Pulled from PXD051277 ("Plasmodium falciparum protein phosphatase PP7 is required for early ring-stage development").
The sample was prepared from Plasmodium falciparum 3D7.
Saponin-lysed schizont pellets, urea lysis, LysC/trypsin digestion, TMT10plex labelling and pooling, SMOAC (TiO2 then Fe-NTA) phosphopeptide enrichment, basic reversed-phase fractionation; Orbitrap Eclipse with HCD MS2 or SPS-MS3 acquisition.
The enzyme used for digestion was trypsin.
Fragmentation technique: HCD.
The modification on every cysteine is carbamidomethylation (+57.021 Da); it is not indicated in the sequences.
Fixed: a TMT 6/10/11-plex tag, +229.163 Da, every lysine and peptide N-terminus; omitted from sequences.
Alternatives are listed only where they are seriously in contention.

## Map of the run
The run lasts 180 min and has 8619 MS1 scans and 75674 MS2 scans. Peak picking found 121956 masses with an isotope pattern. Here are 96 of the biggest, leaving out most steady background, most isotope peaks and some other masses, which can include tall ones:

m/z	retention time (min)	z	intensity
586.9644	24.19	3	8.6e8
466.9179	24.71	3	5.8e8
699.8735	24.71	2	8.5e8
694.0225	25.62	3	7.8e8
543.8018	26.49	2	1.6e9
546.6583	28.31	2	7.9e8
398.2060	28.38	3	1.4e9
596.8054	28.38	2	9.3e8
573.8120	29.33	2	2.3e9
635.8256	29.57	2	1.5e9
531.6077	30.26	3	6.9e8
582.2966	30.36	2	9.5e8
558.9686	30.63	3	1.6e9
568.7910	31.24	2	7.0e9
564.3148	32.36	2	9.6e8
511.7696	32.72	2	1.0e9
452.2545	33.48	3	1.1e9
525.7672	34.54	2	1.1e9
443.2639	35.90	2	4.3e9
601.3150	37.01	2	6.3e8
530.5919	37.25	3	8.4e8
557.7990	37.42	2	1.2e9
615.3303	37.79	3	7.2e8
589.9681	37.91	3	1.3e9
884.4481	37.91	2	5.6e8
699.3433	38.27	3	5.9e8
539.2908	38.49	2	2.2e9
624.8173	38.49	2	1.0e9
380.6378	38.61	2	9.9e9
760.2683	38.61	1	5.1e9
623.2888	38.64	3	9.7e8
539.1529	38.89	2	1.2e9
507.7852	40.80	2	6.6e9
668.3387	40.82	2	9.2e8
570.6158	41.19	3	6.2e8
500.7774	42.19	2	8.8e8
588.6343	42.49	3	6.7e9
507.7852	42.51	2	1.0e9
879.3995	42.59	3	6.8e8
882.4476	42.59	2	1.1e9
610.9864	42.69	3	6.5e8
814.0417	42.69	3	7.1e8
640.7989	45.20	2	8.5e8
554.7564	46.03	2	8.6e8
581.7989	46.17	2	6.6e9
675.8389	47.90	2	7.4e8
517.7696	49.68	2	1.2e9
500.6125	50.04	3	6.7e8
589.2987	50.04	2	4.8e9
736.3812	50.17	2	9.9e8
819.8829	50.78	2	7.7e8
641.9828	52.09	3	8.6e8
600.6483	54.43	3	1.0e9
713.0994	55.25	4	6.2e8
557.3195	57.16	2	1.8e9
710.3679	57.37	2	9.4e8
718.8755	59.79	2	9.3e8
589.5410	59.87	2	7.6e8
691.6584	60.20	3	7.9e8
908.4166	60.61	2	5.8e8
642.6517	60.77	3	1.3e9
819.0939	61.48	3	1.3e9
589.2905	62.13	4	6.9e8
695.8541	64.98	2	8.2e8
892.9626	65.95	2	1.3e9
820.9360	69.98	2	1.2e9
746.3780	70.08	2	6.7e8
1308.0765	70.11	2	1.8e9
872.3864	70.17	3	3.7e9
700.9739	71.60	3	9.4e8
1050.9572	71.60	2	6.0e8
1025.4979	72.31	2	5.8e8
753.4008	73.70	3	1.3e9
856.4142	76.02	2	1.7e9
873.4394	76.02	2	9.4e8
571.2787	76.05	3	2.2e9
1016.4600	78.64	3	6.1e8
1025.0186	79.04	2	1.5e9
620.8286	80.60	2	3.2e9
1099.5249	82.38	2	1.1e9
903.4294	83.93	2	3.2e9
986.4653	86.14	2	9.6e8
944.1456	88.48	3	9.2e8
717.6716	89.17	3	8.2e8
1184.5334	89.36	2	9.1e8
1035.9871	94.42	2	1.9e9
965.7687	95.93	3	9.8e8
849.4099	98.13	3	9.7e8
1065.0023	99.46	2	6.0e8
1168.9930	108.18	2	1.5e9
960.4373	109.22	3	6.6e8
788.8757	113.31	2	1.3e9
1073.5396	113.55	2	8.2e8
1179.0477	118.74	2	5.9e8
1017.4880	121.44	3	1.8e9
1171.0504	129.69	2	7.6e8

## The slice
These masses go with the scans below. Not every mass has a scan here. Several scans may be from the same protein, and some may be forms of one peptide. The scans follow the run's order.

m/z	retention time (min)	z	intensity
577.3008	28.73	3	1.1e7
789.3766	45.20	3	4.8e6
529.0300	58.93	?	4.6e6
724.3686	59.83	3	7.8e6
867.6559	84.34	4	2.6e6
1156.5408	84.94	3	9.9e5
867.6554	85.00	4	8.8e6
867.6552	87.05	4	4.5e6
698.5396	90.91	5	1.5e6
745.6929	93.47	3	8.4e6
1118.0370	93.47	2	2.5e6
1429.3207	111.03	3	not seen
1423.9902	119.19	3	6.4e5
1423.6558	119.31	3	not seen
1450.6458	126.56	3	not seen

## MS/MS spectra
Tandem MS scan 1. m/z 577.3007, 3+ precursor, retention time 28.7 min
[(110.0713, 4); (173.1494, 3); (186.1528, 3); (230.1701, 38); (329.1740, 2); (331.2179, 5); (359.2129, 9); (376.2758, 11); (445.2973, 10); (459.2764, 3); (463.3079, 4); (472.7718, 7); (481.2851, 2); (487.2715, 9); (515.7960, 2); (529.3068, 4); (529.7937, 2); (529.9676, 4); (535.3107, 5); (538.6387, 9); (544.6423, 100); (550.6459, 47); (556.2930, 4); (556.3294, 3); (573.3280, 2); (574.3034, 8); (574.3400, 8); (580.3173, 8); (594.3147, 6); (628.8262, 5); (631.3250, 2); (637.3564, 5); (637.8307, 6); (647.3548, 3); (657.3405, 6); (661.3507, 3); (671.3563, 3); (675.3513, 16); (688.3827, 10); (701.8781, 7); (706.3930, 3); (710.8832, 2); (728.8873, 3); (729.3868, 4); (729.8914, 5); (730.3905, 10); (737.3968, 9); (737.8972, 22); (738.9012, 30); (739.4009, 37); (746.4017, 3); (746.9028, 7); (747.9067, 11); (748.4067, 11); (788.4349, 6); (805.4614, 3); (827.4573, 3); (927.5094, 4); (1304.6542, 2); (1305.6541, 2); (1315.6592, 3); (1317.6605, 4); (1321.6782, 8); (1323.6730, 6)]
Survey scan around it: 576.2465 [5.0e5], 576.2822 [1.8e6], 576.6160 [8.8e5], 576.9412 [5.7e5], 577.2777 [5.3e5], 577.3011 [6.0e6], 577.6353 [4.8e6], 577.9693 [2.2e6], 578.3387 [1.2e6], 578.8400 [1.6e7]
Interpreted peaks: 376.2758: y1 +K, 359.2129: b1 +E, 487.2715: b2 +Q, 574.3034: b3 +S, 675.3513: b4 +T, 788.4349: b5 +L, 472.7718: b6^2 +R, 529.7937: b7^2 +N, 594.3147: b8^2 +E, 445.2973: y2-H3PO4, 574.3400: y3-H3PO4, 688.3827: y4-H3PO4, 573.3280: y8-H3PO4^2, 637.3564: y9-H3PO4^2, 556.2930: b3-H2O, 657.3405: b4-H2O, 927.5094: b6-NH3, 628.8262: b9-H3PO4^2, 331.2179: a1, 459.2764: a2, 647.3548: a4, 544.6423: prec-H3PO4^3, 230.1701: cleaved tag
Best match: EQSTLRNES[Phospho]K
Match confidence: very high
Runners-up: -
From: Merozoite organizing protein (PF3D7_0917000, Q8I2Y3)

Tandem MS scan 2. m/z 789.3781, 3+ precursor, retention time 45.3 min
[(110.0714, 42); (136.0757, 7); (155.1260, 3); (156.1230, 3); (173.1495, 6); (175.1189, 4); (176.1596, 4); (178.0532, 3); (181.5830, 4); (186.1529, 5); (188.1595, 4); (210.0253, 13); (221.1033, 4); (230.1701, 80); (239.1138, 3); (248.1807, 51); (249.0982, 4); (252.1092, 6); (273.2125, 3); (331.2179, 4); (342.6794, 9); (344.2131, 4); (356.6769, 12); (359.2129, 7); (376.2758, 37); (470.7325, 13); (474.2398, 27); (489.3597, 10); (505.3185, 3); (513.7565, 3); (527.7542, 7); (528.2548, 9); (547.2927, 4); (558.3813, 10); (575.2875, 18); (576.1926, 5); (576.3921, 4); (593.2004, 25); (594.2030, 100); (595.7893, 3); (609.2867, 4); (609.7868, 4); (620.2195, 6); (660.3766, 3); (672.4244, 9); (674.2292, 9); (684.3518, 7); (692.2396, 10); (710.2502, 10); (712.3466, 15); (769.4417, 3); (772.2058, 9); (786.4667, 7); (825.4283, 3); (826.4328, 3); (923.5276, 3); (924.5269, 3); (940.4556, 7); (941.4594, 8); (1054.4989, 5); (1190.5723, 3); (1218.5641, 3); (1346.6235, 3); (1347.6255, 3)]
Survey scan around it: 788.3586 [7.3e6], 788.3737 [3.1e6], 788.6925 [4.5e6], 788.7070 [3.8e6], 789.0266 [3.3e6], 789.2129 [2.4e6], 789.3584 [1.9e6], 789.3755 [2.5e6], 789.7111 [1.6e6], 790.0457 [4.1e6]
Interpreted peaks: 376.2758: y1 +K, 489.3597: y2 +I, 359.2129: b1 +E, 474.2398: b2 +D, 575.2875: b3 +T, 712.3466: b4 +H, 356.6769: b4^2, 825.4283: b5 +L, 940.4556: b6 +D, 470.7325: b6^2, 1054.4989: b7 +N, 527.7542: b7^2, 609.2867: b8^2 +Y, 558.3813: y3-H3PO4, 672.4244: y4-H3PO4, 786.4667: y5-H3PO4, 923.5276: y6-H3PO4, 331.2179: a1, 547.2927: a3, 684.3518: a4, 110.0714: immonium H, 136.0757: immonium Y, 230.1701: cleaved tag, 528.2548: b7^2+i, 609.7868: b8^2+i, 924.5269: y6-H3PO4+i, 941.4594: b6+i
Best match: EDTHLDNYQHNNS[Phospho]IK
Match confidence: very high
Runners-up: -
From: Merozoite organizing protein (PF3D7_0917000, Q8I2Y3)

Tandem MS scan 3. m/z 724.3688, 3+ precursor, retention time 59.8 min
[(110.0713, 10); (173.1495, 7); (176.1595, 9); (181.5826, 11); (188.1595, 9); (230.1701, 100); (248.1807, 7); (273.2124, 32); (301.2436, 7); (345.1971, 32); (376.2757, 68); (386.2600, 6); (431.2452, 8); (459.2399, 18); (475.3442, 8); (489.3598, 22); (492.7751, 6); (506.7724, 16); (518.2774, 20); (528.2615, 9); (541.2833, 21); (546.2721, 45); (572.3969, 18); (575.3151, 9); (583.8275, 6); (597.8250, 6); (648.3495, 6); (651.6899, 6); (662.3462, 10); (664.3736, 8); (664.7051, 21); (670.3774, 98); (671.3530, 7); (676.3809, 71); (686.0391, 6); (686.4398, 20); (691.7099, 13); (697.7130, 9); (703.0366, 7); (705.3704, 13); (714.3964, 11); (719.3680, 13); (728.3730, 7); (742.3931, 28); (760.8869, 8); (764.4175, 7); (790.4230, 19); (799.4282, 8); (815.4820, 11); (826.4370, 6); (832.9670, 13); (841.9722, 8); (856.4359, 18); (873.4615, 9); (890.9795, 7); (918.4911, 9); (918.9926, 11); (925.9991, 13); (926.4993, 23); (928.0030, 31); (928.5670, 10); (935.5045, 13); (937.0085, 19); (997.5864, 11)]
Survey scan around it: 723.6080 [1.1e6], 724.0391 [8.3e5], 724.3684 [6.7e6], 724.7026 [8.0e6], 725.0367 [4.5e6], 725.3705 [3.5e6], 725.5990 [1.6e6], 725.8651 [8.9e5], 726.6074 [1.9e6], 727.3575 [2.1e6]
Interpreted peaks: 376.2757: y1 +K, 489.3598: y2 +I, 345.1971: b1 +D, 459.2399: b2 +N, 546.2721: b3 +S, 742.3931: b5 +PV, 856.4359: b6 +N, 506.7724: b7^2 +R, 572.3969: y3-CH4SO, 686.4398: y4-CH4SO, 815.4820: y5-CH4SO, 928.5670: y6-CH4SO, 528.2615: b3-H2O, 541.2833: b8-H3PO4^2, 597.8250: b9-H3PO4^2, 662.3462: b10-H3PO4^2, 719.3680: b11-H3PO4^2, 431.2452: a2, 518.2774: a3, 714.3964: a5, 691.7099: prec-H3PO4^3, 703.0366: prec-CH4SO^3, 230.1701: cleaved tag
Best match: DNSPVNRS[Phospho]LENM[Oxidation]IK
Match confidence: very high
Runners-up: -
From: Merozoite organizing protein (PF3D7_0917000, Q8I2Y3)

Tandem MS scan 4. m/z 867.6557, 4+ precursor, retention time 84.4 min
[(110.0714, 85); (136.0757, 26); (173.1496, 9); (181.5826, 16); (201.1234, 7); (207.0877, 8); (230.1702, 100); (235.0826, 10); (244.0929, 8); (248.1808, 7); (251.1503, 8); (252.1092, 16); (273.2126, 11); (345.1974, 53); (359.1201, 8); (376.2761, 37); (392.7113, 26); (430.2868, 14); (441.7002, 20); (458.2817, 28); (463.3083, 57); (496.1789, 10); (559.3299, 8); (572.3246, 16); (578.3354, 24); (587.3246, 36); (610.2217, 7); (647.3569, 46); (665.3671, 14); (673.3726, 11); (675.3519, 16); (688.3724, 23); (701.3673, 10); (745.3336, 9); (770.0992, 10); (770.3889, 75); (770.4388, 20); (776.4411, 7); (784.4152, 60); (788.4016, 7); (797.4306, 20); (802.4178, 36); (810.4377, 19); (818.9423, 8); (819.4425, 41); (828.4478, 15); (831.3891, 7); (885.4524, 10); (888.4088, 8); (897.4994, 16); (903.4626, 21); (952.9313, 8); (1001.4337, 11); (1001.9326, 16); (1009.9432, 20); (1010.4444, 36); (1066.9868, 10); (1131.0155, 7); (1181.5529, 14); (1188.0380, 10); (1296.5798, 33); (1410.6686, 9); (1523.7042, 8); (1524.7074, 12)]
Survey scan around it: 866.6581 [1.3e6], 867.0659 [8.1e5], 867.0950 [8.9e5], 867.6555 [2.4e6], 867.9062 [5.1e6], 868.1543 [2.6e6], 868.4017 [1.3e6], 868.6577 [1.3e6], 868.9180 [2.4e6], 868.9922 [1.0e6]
Interpreted peaks: 376.2761: y1 +K, 463.3083: y2 +S, 578.3354: y3 +D, 745.3336: y4 +S[Phospho], 441.7002: y5^2 +H, 345.1974: b1 +D, 458.2817: b2 +I, 587.3246: b3 +E, 688.3724: b4 +T, 802.4178: b5 +N, 903.4626: b6 +T, 1181.5529: b8 +YD, 1296.5798: b9 +D, 1523.7042: b11 +IN, 1009.9432: b15^2, 647.3569: y4-H3PO4, 392.7113: y5-H3PO4^2, 897.4994: y6-H3PO4, 885.4524: b6-H2O, 1001.4337: b15-NH3^2, 430.2868: a2, 559.3299: a3, 244.0929: int. NE, 251.1503: int. IH, 252.1092: int. NH, 359.1201: int. NED, 496.1789: int. HNED, 110.0714: immonium H, 136.0757: immonium Y, 230.1702: cleaved tag, 1001.9326: b15-NH3^2+i, 1010.4444: b15^2+i, 1524.7074: b11+i
Best match: DIETNTYDDINHNEDIQNVIHS[Phospho]DSK
Match confidence: very high
Runners-up: -
From: Merozoite organizing protein (PF3D7_0917000, Q8I2Y3)

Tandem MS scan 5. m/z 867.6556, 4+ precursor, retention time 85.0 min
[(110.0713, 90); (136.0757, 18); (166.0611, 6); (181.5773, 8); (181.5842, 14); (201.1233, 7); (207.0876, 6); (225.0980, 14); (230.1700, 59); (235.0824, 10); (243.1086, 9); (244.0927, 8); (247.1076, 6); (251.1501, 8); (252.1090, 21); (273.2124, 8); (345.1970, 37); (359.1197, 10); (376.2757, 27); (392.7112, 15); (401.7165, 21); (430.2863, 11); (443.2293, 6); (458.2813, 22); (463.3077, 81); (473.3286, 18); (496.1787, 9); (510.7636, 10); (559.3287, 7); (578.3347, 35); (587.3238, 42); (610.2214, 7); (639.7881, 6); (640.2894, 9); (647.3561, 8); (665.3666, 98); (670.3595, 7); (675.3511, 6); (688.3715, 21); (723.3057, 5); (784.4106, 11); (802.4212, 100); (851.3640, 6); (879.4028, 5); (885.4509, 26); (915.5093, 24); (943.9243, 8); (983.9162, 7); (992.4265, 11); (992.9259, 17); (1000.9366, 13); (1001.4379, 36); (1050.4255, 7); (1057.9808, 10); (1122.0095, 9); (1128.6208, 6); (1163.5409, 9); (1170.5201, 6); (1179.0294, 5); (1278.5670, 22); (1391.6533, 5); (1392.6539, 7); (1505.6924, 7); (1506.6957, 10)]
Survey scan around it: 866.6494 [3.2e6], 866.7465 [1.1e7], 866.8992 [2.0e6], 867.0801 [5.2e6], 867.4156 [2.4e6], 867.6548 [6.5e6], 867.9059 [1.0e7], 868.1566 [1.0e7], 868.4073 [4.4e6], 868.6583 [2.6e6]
Same precursor as scan 4. A modification may sit on another residue here, which would move the fragments between the two sites. Shared peaks include scan 4's b1, b2, b3, b4, b5, y1, y2 and y3.
Interpreted peaks: 376.2757: y1 +K, 463.3077: y2 +S, 578.3347: y3 +D, 665.3666: y4 +S, 401.7165: y5^2 +H, 915.5093: y6 +I, 1128.6208: y8 +NV, 345.1970: b1 +D, 458.2813: b2 +I, 587.3238: b3 +E, 688.3715: b4 +T, 802.4212: b5 +N, 647.3561: y4-H2O, 392.7112: y5-H2O^2, 670.3595: b4-H2O, 784.4106: b5-H2O, 885.4509: b6-H3PO4, 1163.5409: b8-H3PO4, 1278.5670: b9-H3PO4, 1391.6533: b10-H3PO4, 1000.9366: b15-H3PO4^2, 430.2863: a2, 559.3287: a3, 207.0876: int. HS-H2O, 225.0980: int. HS, 243.1086: int. QN, 244.0927: int. NE, 251.1501: int. IH, 252.1090: int. NH, 359.1197: int. NED, 496.1787: int. HNED, 110.0713: immonium H, 136.0757: immonium Y, 230.1700: cleaved tag, 1392.6539: b10-H3PO4+i
Best match: DIETNT[Phospho]YDDINHNEDIQNVIHSDSK
Match confidence: high
Runners-up: -
From: Merozoite organizing protein (PF3D7_0917000, Q8I2Y3)

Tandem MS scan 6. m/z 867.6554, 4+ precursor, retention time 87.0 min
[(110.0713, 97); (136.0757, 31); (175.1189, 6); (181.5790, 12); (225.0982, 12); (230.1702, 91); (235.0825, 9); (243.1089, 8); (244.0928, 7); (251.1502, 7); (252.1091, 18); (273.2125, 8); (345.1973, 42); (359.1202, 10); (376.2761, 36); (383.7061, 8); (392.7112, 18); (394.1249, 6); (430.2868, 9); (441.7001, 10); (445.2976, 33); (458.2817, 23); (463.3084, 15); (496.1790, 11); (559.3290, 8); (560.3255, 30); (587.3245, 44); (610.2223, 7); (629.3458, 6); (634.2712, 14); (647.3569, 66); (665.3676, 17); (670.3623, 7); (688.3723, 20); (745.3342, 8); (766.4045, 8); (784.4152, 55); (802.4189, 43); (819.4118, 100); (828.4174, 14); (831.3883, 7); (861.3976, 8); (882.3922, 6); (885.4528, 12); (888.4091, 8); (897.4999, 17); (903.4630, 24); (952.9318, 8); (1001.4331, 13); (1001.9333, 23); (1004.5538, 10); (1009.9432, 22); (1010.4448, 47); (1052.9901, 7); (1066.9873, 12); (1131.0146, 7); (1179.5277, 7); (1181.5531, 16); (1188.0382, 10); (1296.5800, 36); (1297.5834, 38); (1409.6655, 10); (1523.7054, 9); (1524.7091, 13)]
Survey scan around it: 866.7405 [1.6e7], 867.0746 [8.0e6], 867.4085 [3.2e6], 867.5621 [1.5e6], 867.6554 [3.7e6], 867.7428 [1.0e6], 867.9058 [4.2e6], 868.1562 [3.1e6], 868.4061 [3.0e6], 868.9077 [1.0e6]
The same precursor as scan 5, but 2 min later. A modification may sit on another residue here, which would move the fragments between the two sites. The peaks in common include scan 5's b1, b2, b3, b4, b5, y1 and y2.
Interpreted peaks: 376.2761: y1 +K, 463.3084: y2 +S, 745.3342: y4 +S[Phospho]D, 882.3922: y5 +H, 441.7001: y5^2, 345.1973: b1 +D, 458.2817: b2 +I, 587.3245: b3 +E, 688.3723: b4 +T, 802.4189: b5 +N, 903.4630: b6 +T, 1181.5531: b8 +YD, 1296.5800: b9 +D, 1409.6655: b10 +I, 1523.7054: b11 +N, 1009.9432: b15^2, 445.2976: y2-H2O, 560.3255: y3-H2O, 647.3569: y4-H3PO4, 392.7112: y5-H3PO4^2, 897.4999: y6-H3PO4, 670.3623: b4-H2O, 885.4528: b6-H2O, 1001.4331: b15-NH3^2, 430.2868: a2, 559.3290: a3, 243.1089: int. QN, 244.0928: int. NE, 251.1502: int. IH, 252.1091: int. NH, 359.1202: int. NED, 394.1249: int. YDD, 496.1790: int. HNED, 110.0713: immonium H, 136.0757: immonium Y, 230.1702: cleaved tag, 1001.9333: b15-NH3^2+i, 1010.4448: b15^2+i, 1297.5834: b9+i, 1524.7091: b11+i
Best match: DIETNTYDDINHNEDIQNVIHS[Phospho]DSK
Match confidence: low
Runners-up: DIETNTYDDINHNEDIQNVIHSDS[Phospho]K (low)
Same sequence; the site is what is uncertain.
From: Merozoite organizing protein (PF3D7_0917000, Q8I2Y3)

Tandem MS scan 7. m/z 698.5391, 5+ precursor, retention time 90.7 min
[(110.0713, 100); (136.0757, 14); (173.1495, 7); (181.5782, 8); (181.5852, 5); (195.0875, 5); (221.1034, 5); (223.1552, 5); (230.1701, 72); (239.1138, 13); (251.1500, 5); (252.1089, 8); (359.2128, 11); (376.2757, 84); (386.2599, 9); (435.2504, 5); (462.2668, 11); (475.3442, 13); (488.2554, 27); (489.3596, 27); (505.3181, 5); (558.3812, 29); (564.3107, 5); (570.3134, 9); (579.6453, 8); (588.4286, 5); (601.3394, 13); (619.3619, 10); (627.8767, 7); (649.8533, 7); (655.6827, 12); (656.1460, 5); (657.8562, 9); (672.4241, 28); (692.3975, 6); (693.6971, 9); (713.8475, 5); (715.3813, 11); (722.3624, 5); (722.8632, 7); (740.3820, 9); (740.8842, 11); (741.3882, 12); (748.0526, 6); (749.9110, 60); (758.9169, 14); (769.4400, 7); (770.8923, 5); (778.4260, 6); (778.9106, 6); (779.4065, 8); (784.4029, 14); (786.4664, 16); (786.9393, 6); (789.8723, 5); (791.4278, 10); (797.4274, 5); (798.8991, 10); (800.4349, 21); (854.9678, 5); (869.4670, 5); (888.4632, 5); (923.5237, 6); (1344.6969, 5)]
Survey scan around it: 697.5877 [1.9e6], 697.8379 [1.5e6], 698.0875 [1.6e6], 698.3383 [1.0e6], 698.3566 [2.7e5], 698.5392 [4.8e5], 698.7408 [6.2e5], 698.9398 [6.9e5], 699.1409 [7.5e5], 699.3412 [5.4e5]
Against scan 2, this peptide measures about 1122.55 Da heavier. The peaks in common include scan 2's b1, y1 and y2.
Interpreted peaks: 376.2757: y1 +K, 489.3596: y2 +I, 359.2128: b1 +E, 488.2554: b2 +E, 601.3394: b3 +I, 715.3813: b4 +N, 741.3882: b8^2, 798.8991: b9^2 +D, 558.3812: y3-H3PO4, 672.4241: y4-H3PO4, 786.4664: y5-H3PO4, 923.5237: y6-H3PO4, 462.2668: y6-H3PO4^2, 722.3624: y10-H3PO4^2, 778.9106: y11-H3PO4^2, 784.4029: b5-H3PO4, 627.8767: b7-H3PO4^2, 692.3975: b8-H3PO4^2, 749.9110: b9-H3PO4^2, 800.4349: b10-H3PO4^2, 221.1034: int. TH-H2O, 223.1552: int. HL-CO, 239.1138: int. TH, 251.1500: int. HL, 252.1089: int. HN, 110.0713: immonium H, 136.0757: immonium Y, 230.1701: cleaved tag, 722.8632: y10-H3PO4^2+i, 779.4065: y11-H3PO4^2+i
Best match: EEINS[Phospho]IKEDTHLDNYQHNNS[Phospho]IK
Match confidence: very high
Runners-up: -
From: Merozoite organizing protein (PF3D7_0917000, Q8I2Y3)

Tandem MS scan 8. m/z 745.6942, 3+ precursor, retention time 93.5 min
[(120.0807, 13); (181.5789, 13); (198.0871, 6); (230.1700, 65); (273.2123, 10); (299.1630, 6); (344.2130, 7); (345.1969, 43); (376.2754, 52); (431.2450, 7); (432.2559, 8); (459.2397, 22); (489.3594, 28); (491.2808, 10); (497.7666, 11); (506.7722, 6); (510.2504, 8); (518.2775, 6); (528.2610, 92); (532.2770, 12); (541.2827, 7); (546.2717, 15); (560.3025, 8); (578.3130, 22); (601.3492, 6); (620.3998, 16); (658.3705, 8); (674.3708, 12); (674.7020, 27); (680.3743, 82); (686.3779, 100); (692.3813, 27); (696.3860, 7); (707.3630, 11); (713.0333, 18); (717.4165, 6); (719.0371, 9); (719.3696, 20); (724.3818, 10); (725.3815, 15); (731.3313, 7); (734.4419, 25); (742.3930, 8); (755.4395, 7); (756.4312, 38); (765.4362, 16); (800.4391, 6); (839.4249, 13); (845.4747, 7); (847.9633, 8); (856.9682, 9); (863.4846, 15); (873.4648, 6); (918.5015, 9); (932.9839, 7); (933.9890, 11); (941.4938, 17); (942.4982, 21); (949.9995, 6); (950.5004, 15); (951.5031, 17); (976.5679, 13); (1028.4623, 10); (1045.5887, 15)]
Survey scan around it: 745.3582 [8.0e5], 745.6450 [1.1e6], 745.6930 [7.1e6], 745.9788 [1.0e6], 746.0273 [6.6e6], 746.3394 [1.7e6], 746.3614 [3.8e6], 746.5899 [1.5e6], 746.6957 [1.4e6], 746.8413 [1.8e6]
Compared with scan 3, this peptide measures about 63.98 Da heavier. Recurring here: scan 3's b1, b2, y1 and y2.
Interpreted peaks: 376.2754: y1 +K, 489.3594: y2 +I, 620.3998: y3 +M, 734.4419: y4 +N, 863.4846: y5 +E, 976.5679: y6 +L, 707.3630: y9^2 +NRS[Phospho], 345.1969: b1 +D, 459.2397: b2 +N, 717.4165: y4-NH3, 845.4747: y5-H2O, 1045.5887: y7-H3PO4, 601.3492: y8-H3PO4^2, 658.3705: y9-H3PO4^2, 756.4312: y11-H3PO4^2, 528.2610: b3-H3PO4, 724.3818: b5-H3PO4, 497.7666: b7-H3PO4^2, 431.2450: a2, 713.0333: prec-H3PO4^3, 230.1700: cleaved tag
Best match: DNS[Phospho]PVNRS[Phospho]LENMIK
Match confidence: very high
Runners-up: -
From: Merozoite organizing protein (PF3D7_0917000, Q8I2Y3)

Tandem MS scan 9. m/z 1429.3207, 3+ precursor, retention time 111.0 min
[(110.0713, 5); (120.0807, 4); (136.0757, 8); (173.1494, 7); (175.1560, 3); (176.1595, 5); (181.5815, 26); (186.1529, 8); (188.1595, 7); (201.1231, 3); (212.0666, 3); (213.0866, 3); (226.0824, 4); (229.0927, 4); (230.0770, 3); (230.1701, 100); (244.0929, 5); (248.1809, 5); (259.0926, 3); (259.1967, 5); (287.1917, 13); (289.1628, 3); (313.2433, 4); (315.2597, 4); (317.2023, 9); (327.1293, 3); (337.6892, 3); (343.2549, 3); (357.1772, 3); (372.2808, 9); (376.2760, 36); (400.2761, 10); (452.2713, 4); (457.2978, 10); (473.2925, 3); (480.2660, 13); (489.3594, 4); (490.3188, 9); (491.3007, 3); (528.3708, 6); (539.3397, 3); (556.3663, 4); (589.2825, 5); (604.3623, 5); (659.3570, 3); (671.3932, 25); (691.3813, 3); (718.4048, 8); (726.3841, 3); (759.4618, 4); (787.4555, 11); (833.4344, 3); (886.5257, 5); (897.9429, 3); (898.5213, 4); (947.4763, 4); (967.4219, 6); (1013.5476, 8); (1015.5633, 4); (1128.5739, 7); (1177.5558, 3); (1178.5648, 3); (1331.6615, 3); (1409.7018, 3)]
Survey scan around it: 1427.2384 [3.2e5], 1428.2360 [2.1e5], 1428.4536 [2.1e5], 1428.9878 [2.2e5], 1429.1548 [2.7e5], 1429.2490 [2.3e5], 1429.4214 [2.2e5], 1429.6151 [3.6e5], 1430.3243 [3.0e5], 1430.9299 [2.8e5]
Interpreted peaks: 376.2760: y1 +K, 490.3188: y2 +N, 604.3623: y3 +N, 718.4048: y4 +N, 833.4344: y5 +D, 947.4763: y6 +N, 287.1917: b1 +G, 400.2761: b2 +L, 457.2978: b3 +G, 556.3663: b4 +V, 671.3932: b5 +D, 898.5213: b7 +IN, 1013.5476: b8 +D, 1128.5739: b9 +D, 473.2925: y2-NH3, 259.1967: a1, 372.2808: a2, 528.3708: a4, 357.1772: int. NEI, 230.1701: cleaved tag
Best match: GLGVDINDDRM[Oxidation]TT[Phospho]NEILNEINNNNNNDNDNNNK isolated at M+1
Match confidence: low
Runners-up: GLGVDINDDRM[Oxidation]T[Phospho]TNEILNEINNNNNNDNDNNNK isolated at M+1 (very low)
Same sequence; the site is what is uncertain.
From: Merozoite organizing protein (PF3D7_0917000, Q8I2Y3), if the peptide is right

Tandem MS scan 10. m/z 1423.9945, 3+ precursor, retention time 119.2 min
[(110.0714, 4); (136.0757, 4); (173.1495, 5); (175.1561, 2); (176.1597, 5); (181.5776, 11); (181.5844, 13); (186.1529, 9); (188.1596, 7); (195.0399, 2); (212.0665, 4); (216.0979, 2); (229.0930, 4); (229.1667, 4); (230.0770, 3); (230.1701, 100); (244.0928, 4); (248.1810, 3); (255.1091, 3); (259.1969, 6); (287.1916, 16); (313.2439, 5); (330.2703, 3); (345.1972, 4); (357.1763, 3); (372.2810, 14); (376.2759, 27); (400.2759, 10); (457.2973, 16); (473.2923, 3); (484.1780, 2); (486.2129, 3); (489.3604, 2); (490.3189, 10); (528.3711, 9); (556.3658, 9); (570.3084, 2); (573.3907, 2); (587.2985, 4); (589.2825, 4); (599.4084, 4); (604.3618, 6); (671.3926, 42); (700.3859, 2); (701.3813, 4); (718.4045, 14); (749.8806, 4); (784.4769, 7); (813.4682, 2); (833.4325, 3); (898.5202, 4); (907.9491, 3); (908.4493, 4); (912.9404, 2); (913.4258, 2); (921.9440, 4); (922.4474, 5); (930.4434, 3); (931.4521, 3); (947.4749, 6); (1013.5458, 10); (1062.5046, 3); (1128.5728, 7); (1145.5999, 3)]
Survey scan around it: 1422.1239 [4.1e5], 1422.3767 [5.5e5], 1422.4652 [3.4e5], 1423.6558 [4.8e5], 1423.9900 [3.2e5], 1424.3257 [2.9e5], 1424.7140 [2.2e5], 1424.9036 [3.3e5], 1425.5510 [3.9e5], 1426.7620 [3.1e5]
Interpreted peaks: 376.2759: y1 +K, 490.3189: y2 +N, 604.3618: y3 +N, 718.4045: y4 +N, 833.4325: y5 +D, 947.4749: y6 +N, 1062.5046: y7 +D, 287.1916: b1 +G, 400.2759: b2 +L, 457.2973: b3 +G, 556.3658: b4 +V, 671.3926: b5 +D, 784.4769: b6 +I, 898.5202: b7 +N, 1013.5458: b8 +D, 1128.5728: b9 +D, 473.2923: y2-NH3, 701.3813: y4-NH3, 749.8806: b12-H3PO4^2, 921.9440: b15-H3PO4^2, 259.1969: a1, 372.2810: a2, 528.3711: a4, 216.0979: int. TN, 229.0930: int. NN, 230.0770: int. ND, 244.0928: int. NE, 357.1763: int. NEI, 230.1701: cleaved tag, 922.4474: b15-H3PO4^2+i
Best match: GLGVDINDDRMT[Phospho]TNEILNEINNNNNNDNDNNNK isolated at M+1
Match confidence: moderate
Runners-up: GLGVDINDDRMTT[Phospho]NEILNEINNNNNNDNDNNNK isolated at M+1 (very low)
Same sequence; the site is what is uncertain.
From: Merozoite organizing protein (PF3D7_0917000, Q8I2Y3)

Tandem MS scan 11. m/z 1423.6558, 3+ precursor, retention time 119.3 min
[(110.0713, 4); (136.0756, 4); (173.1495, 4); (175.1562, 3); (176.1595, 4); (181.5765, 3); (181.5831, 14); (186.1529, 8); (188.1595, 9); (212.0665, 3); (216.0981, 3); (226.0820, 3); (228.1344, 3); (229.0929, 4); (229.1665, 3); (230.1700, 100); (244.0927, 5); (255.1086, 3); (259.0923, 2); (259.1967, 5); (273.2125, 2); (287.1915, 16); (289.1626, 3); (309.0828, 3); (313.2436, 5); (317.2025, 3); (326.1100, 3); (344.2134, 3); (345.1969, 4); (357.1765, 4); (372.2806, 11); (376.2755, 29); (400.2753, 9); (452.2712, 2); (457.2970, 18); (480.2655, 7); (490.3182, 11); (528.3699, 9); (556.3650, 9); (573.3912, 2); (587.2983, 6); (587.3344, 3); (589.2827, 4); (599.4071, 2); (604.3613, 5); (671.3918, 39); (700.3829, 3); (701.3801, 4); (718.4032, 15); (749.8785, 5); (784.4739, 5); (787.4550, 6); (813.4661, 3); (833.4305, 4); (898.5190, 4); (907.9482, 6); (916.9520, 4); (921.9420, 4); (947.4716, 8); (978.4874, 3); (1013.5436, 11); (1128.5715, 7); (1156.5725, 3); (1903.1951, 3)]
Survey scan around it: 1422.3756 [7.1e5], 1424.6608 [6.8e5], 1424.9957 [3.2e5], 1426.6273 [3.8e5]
Interpreted peaks: 376.2755: y1 +K, 490.3182: y2 +N, 604.3613: y3 +N, 718.4032: y4 +N, 833.4305: y5 +D, 947.4716: y6 +N, 287.1915: b1 +G, 400.2753: b2 +L, 457.2970: b3 +G, 556.3650: b4 +V, 671.3918: b5 +D, 784.4739: b6 +I, 898.5190: b7 +N, 1013.5436: b8 +D, 1128.5715: b9 +D, 587.3344: y3-NH3, 701.3801: y4-NH3, 749.8785: b12-H3PO4^2, 921.9420: b15-H3PO4^2, 978.4874: b16-H3PO4^2, 1156.5725: b19-H3PO4^2, 259.1967: a1, 372.2806: a2, 528.3699: a4, 216.0981: int. TN, 226.0820: int. NE-H2O, 228.1344: int. IN, 229.0929: int. NN, 244.0927: int. NE, 357.1765: int. NEI, 230.1700: cleaved tag
Best match: GLGVDINDDRMT[Phospho]TNEILNEINNNNNNDNDNNNK
Match confidence: high
Runners-up: GLGVDINDDRMTT[Phospho]NEILNEINNNNNNDNDNNNK (very low)
Same sequence; the site is what is uncertain.
From: Merozoite organizing protein (PF3D7_0917000, Q8I2Y3)

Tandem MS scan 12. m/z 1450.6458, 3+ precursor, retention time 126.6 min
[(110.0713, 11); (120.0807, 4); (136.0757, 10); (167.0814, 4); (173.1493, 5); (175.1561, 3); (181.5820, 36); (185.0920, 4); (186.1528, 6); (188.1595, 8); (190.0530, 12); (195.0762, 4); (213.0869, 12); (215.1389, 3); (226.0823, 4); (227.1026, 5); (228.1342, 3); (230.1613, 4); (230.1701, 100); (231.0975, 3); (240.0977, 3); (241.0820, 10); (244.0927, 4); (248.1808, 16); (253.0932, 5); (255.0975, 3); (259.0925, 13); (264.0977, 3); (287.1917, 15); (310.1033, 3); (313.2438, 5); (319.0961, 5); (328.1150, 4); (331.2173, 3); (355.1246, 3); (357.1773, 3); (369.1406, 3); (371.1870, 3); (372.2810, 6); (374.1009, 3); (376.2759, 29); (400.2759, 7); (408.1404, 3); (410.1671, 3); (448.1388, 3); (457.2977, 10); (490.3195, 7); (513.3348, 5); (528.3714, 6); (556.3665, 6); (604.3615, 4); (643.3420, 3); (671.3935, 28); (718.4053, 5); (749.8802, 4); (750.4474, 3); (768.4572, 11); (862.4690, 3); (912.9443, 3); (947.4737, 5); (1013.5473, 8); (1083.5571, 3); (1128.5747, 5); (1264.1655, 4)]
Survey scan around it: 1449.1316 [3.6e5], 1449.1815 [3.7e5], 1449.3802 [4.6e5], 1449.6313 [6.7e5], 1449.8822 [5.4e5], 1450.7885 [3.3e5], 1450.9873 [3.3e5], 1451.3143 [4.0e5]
Interpreted peaks: 376.2759: y1 +K, 490.3195: y2 +N, 604.3615: y3 +N, 718.4053: y4 +N, 947.4737: y6 +ND, 287.1917: b1 +G, 400.2759: b2 +L, 457.2977: b3 +G, 556.3665: b4 +V, 671.3935: b5 +D, 1013.5473: b8 +IND, 1128.5747: b9 +D, 749.8802: b12-H3PO4^2, 372.2810: a2, 528.3714: a4, 357.1773: int. NEI, 230.1701: cleaved tag
Best match: GLGVDINDDRMT[Phospho]T[Phospho]NEILNEINNNNNNDNDNNNK isolated at M+1
Match confidence: moderate
Runners-up: -
From: Merozoite organizing protein (PF3D7_0917000, Q8I2Y3), if the peptide is right

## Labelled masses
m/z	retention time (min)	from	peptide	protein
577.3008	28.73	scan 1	EQSTLRNES[Phospho]K	Merozoite organizing protein (Q8I2Y3)
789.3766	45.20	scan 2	EDTHLDNYQHNNS[Phospho]IK	Merozoite organizing protein (Q8I2Y3)
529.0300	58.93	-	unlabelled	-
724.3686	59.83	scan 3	DNSPVNRS[Phospho]LENM[Oxidation]IK	Merozoite organizing protein (Q8I2Y3)
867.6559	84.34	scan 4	DIETNTYDDINHNEDIQNVIHS[Phospho]DSK	Merozoite organizing protein (Q8I2Y3)
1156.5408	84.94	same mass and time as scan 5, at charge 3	DIETNT[Phospho]YDDINHNEDIQNVIHSDSK	Merozoite organizing protein (Q8I2Y3)
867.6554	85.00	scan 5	DIETNT[Phospho]YDDINHNEDIQNVIHSDSK	Merozoite organizing protein (Q8I2Y3)
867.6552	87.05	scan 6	DIETNTYDDINHNEDIQNVIHS[Phospho]DSK (site uncertain)	Merozoite organizing protein (Q8I2Y3)
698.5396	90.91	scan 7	EEINS[Phospho]IKEDTHLDNYQHNNS[Phospho]IK	Merozoite organizing protein (Q8I2Y3)
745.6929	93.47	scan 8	DNS[Phospho]PVNRS[Phospho]LENMIK	Merozoite organizing protein (Q8I2Y3)
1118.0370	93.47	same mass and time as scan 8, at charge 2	DNS[Phospho]PVNRS[Phospho]LENMIK	Merozoite organizing protein (Q8I2Y3)
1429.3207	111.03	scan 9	GLGVDINDDRM[Oxidation]TT[Phospho]NEILNEINNNNNNDNDNNNK isolated at M+1 (only a guess)	Merozoite organizing protein (Q8I2Y3), if the peptide is right
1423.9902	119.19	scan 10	GLGVDINDDRMT[Phospho]TNEILNEINNNNNNDNDNNNK isolated at M+1 (site uncertain)	Merozoite organizing protein (Q8I2Y3)
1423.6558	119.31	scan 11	GLGVDINDDRMT[Phospho]TNEILNEINNNNNNDNDNNNK (site uncertain)	Merozoite organizing protein (Q8I2Y3)
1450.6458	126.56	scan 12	GLGVDINDDRMT[Phospho]T[Phospho]NEILNEINNNNNNDNDNNNK isolated at M+1 (uncertain)	Merozoite organizing protein (Q8I2Y3), if the peptide is right

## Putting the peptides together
- Scans 1, 2, 3, 4, 5, 6, 7, 8, 10 and 11: 6 peptides of Merozoite organizing protein (PF3D7_0917000, Q8I2Y3). These scans cover residues 1561-1607, 1635-1659 and 1719-1750 of its 1826 residues. Scans 9 and 12 may belong here too.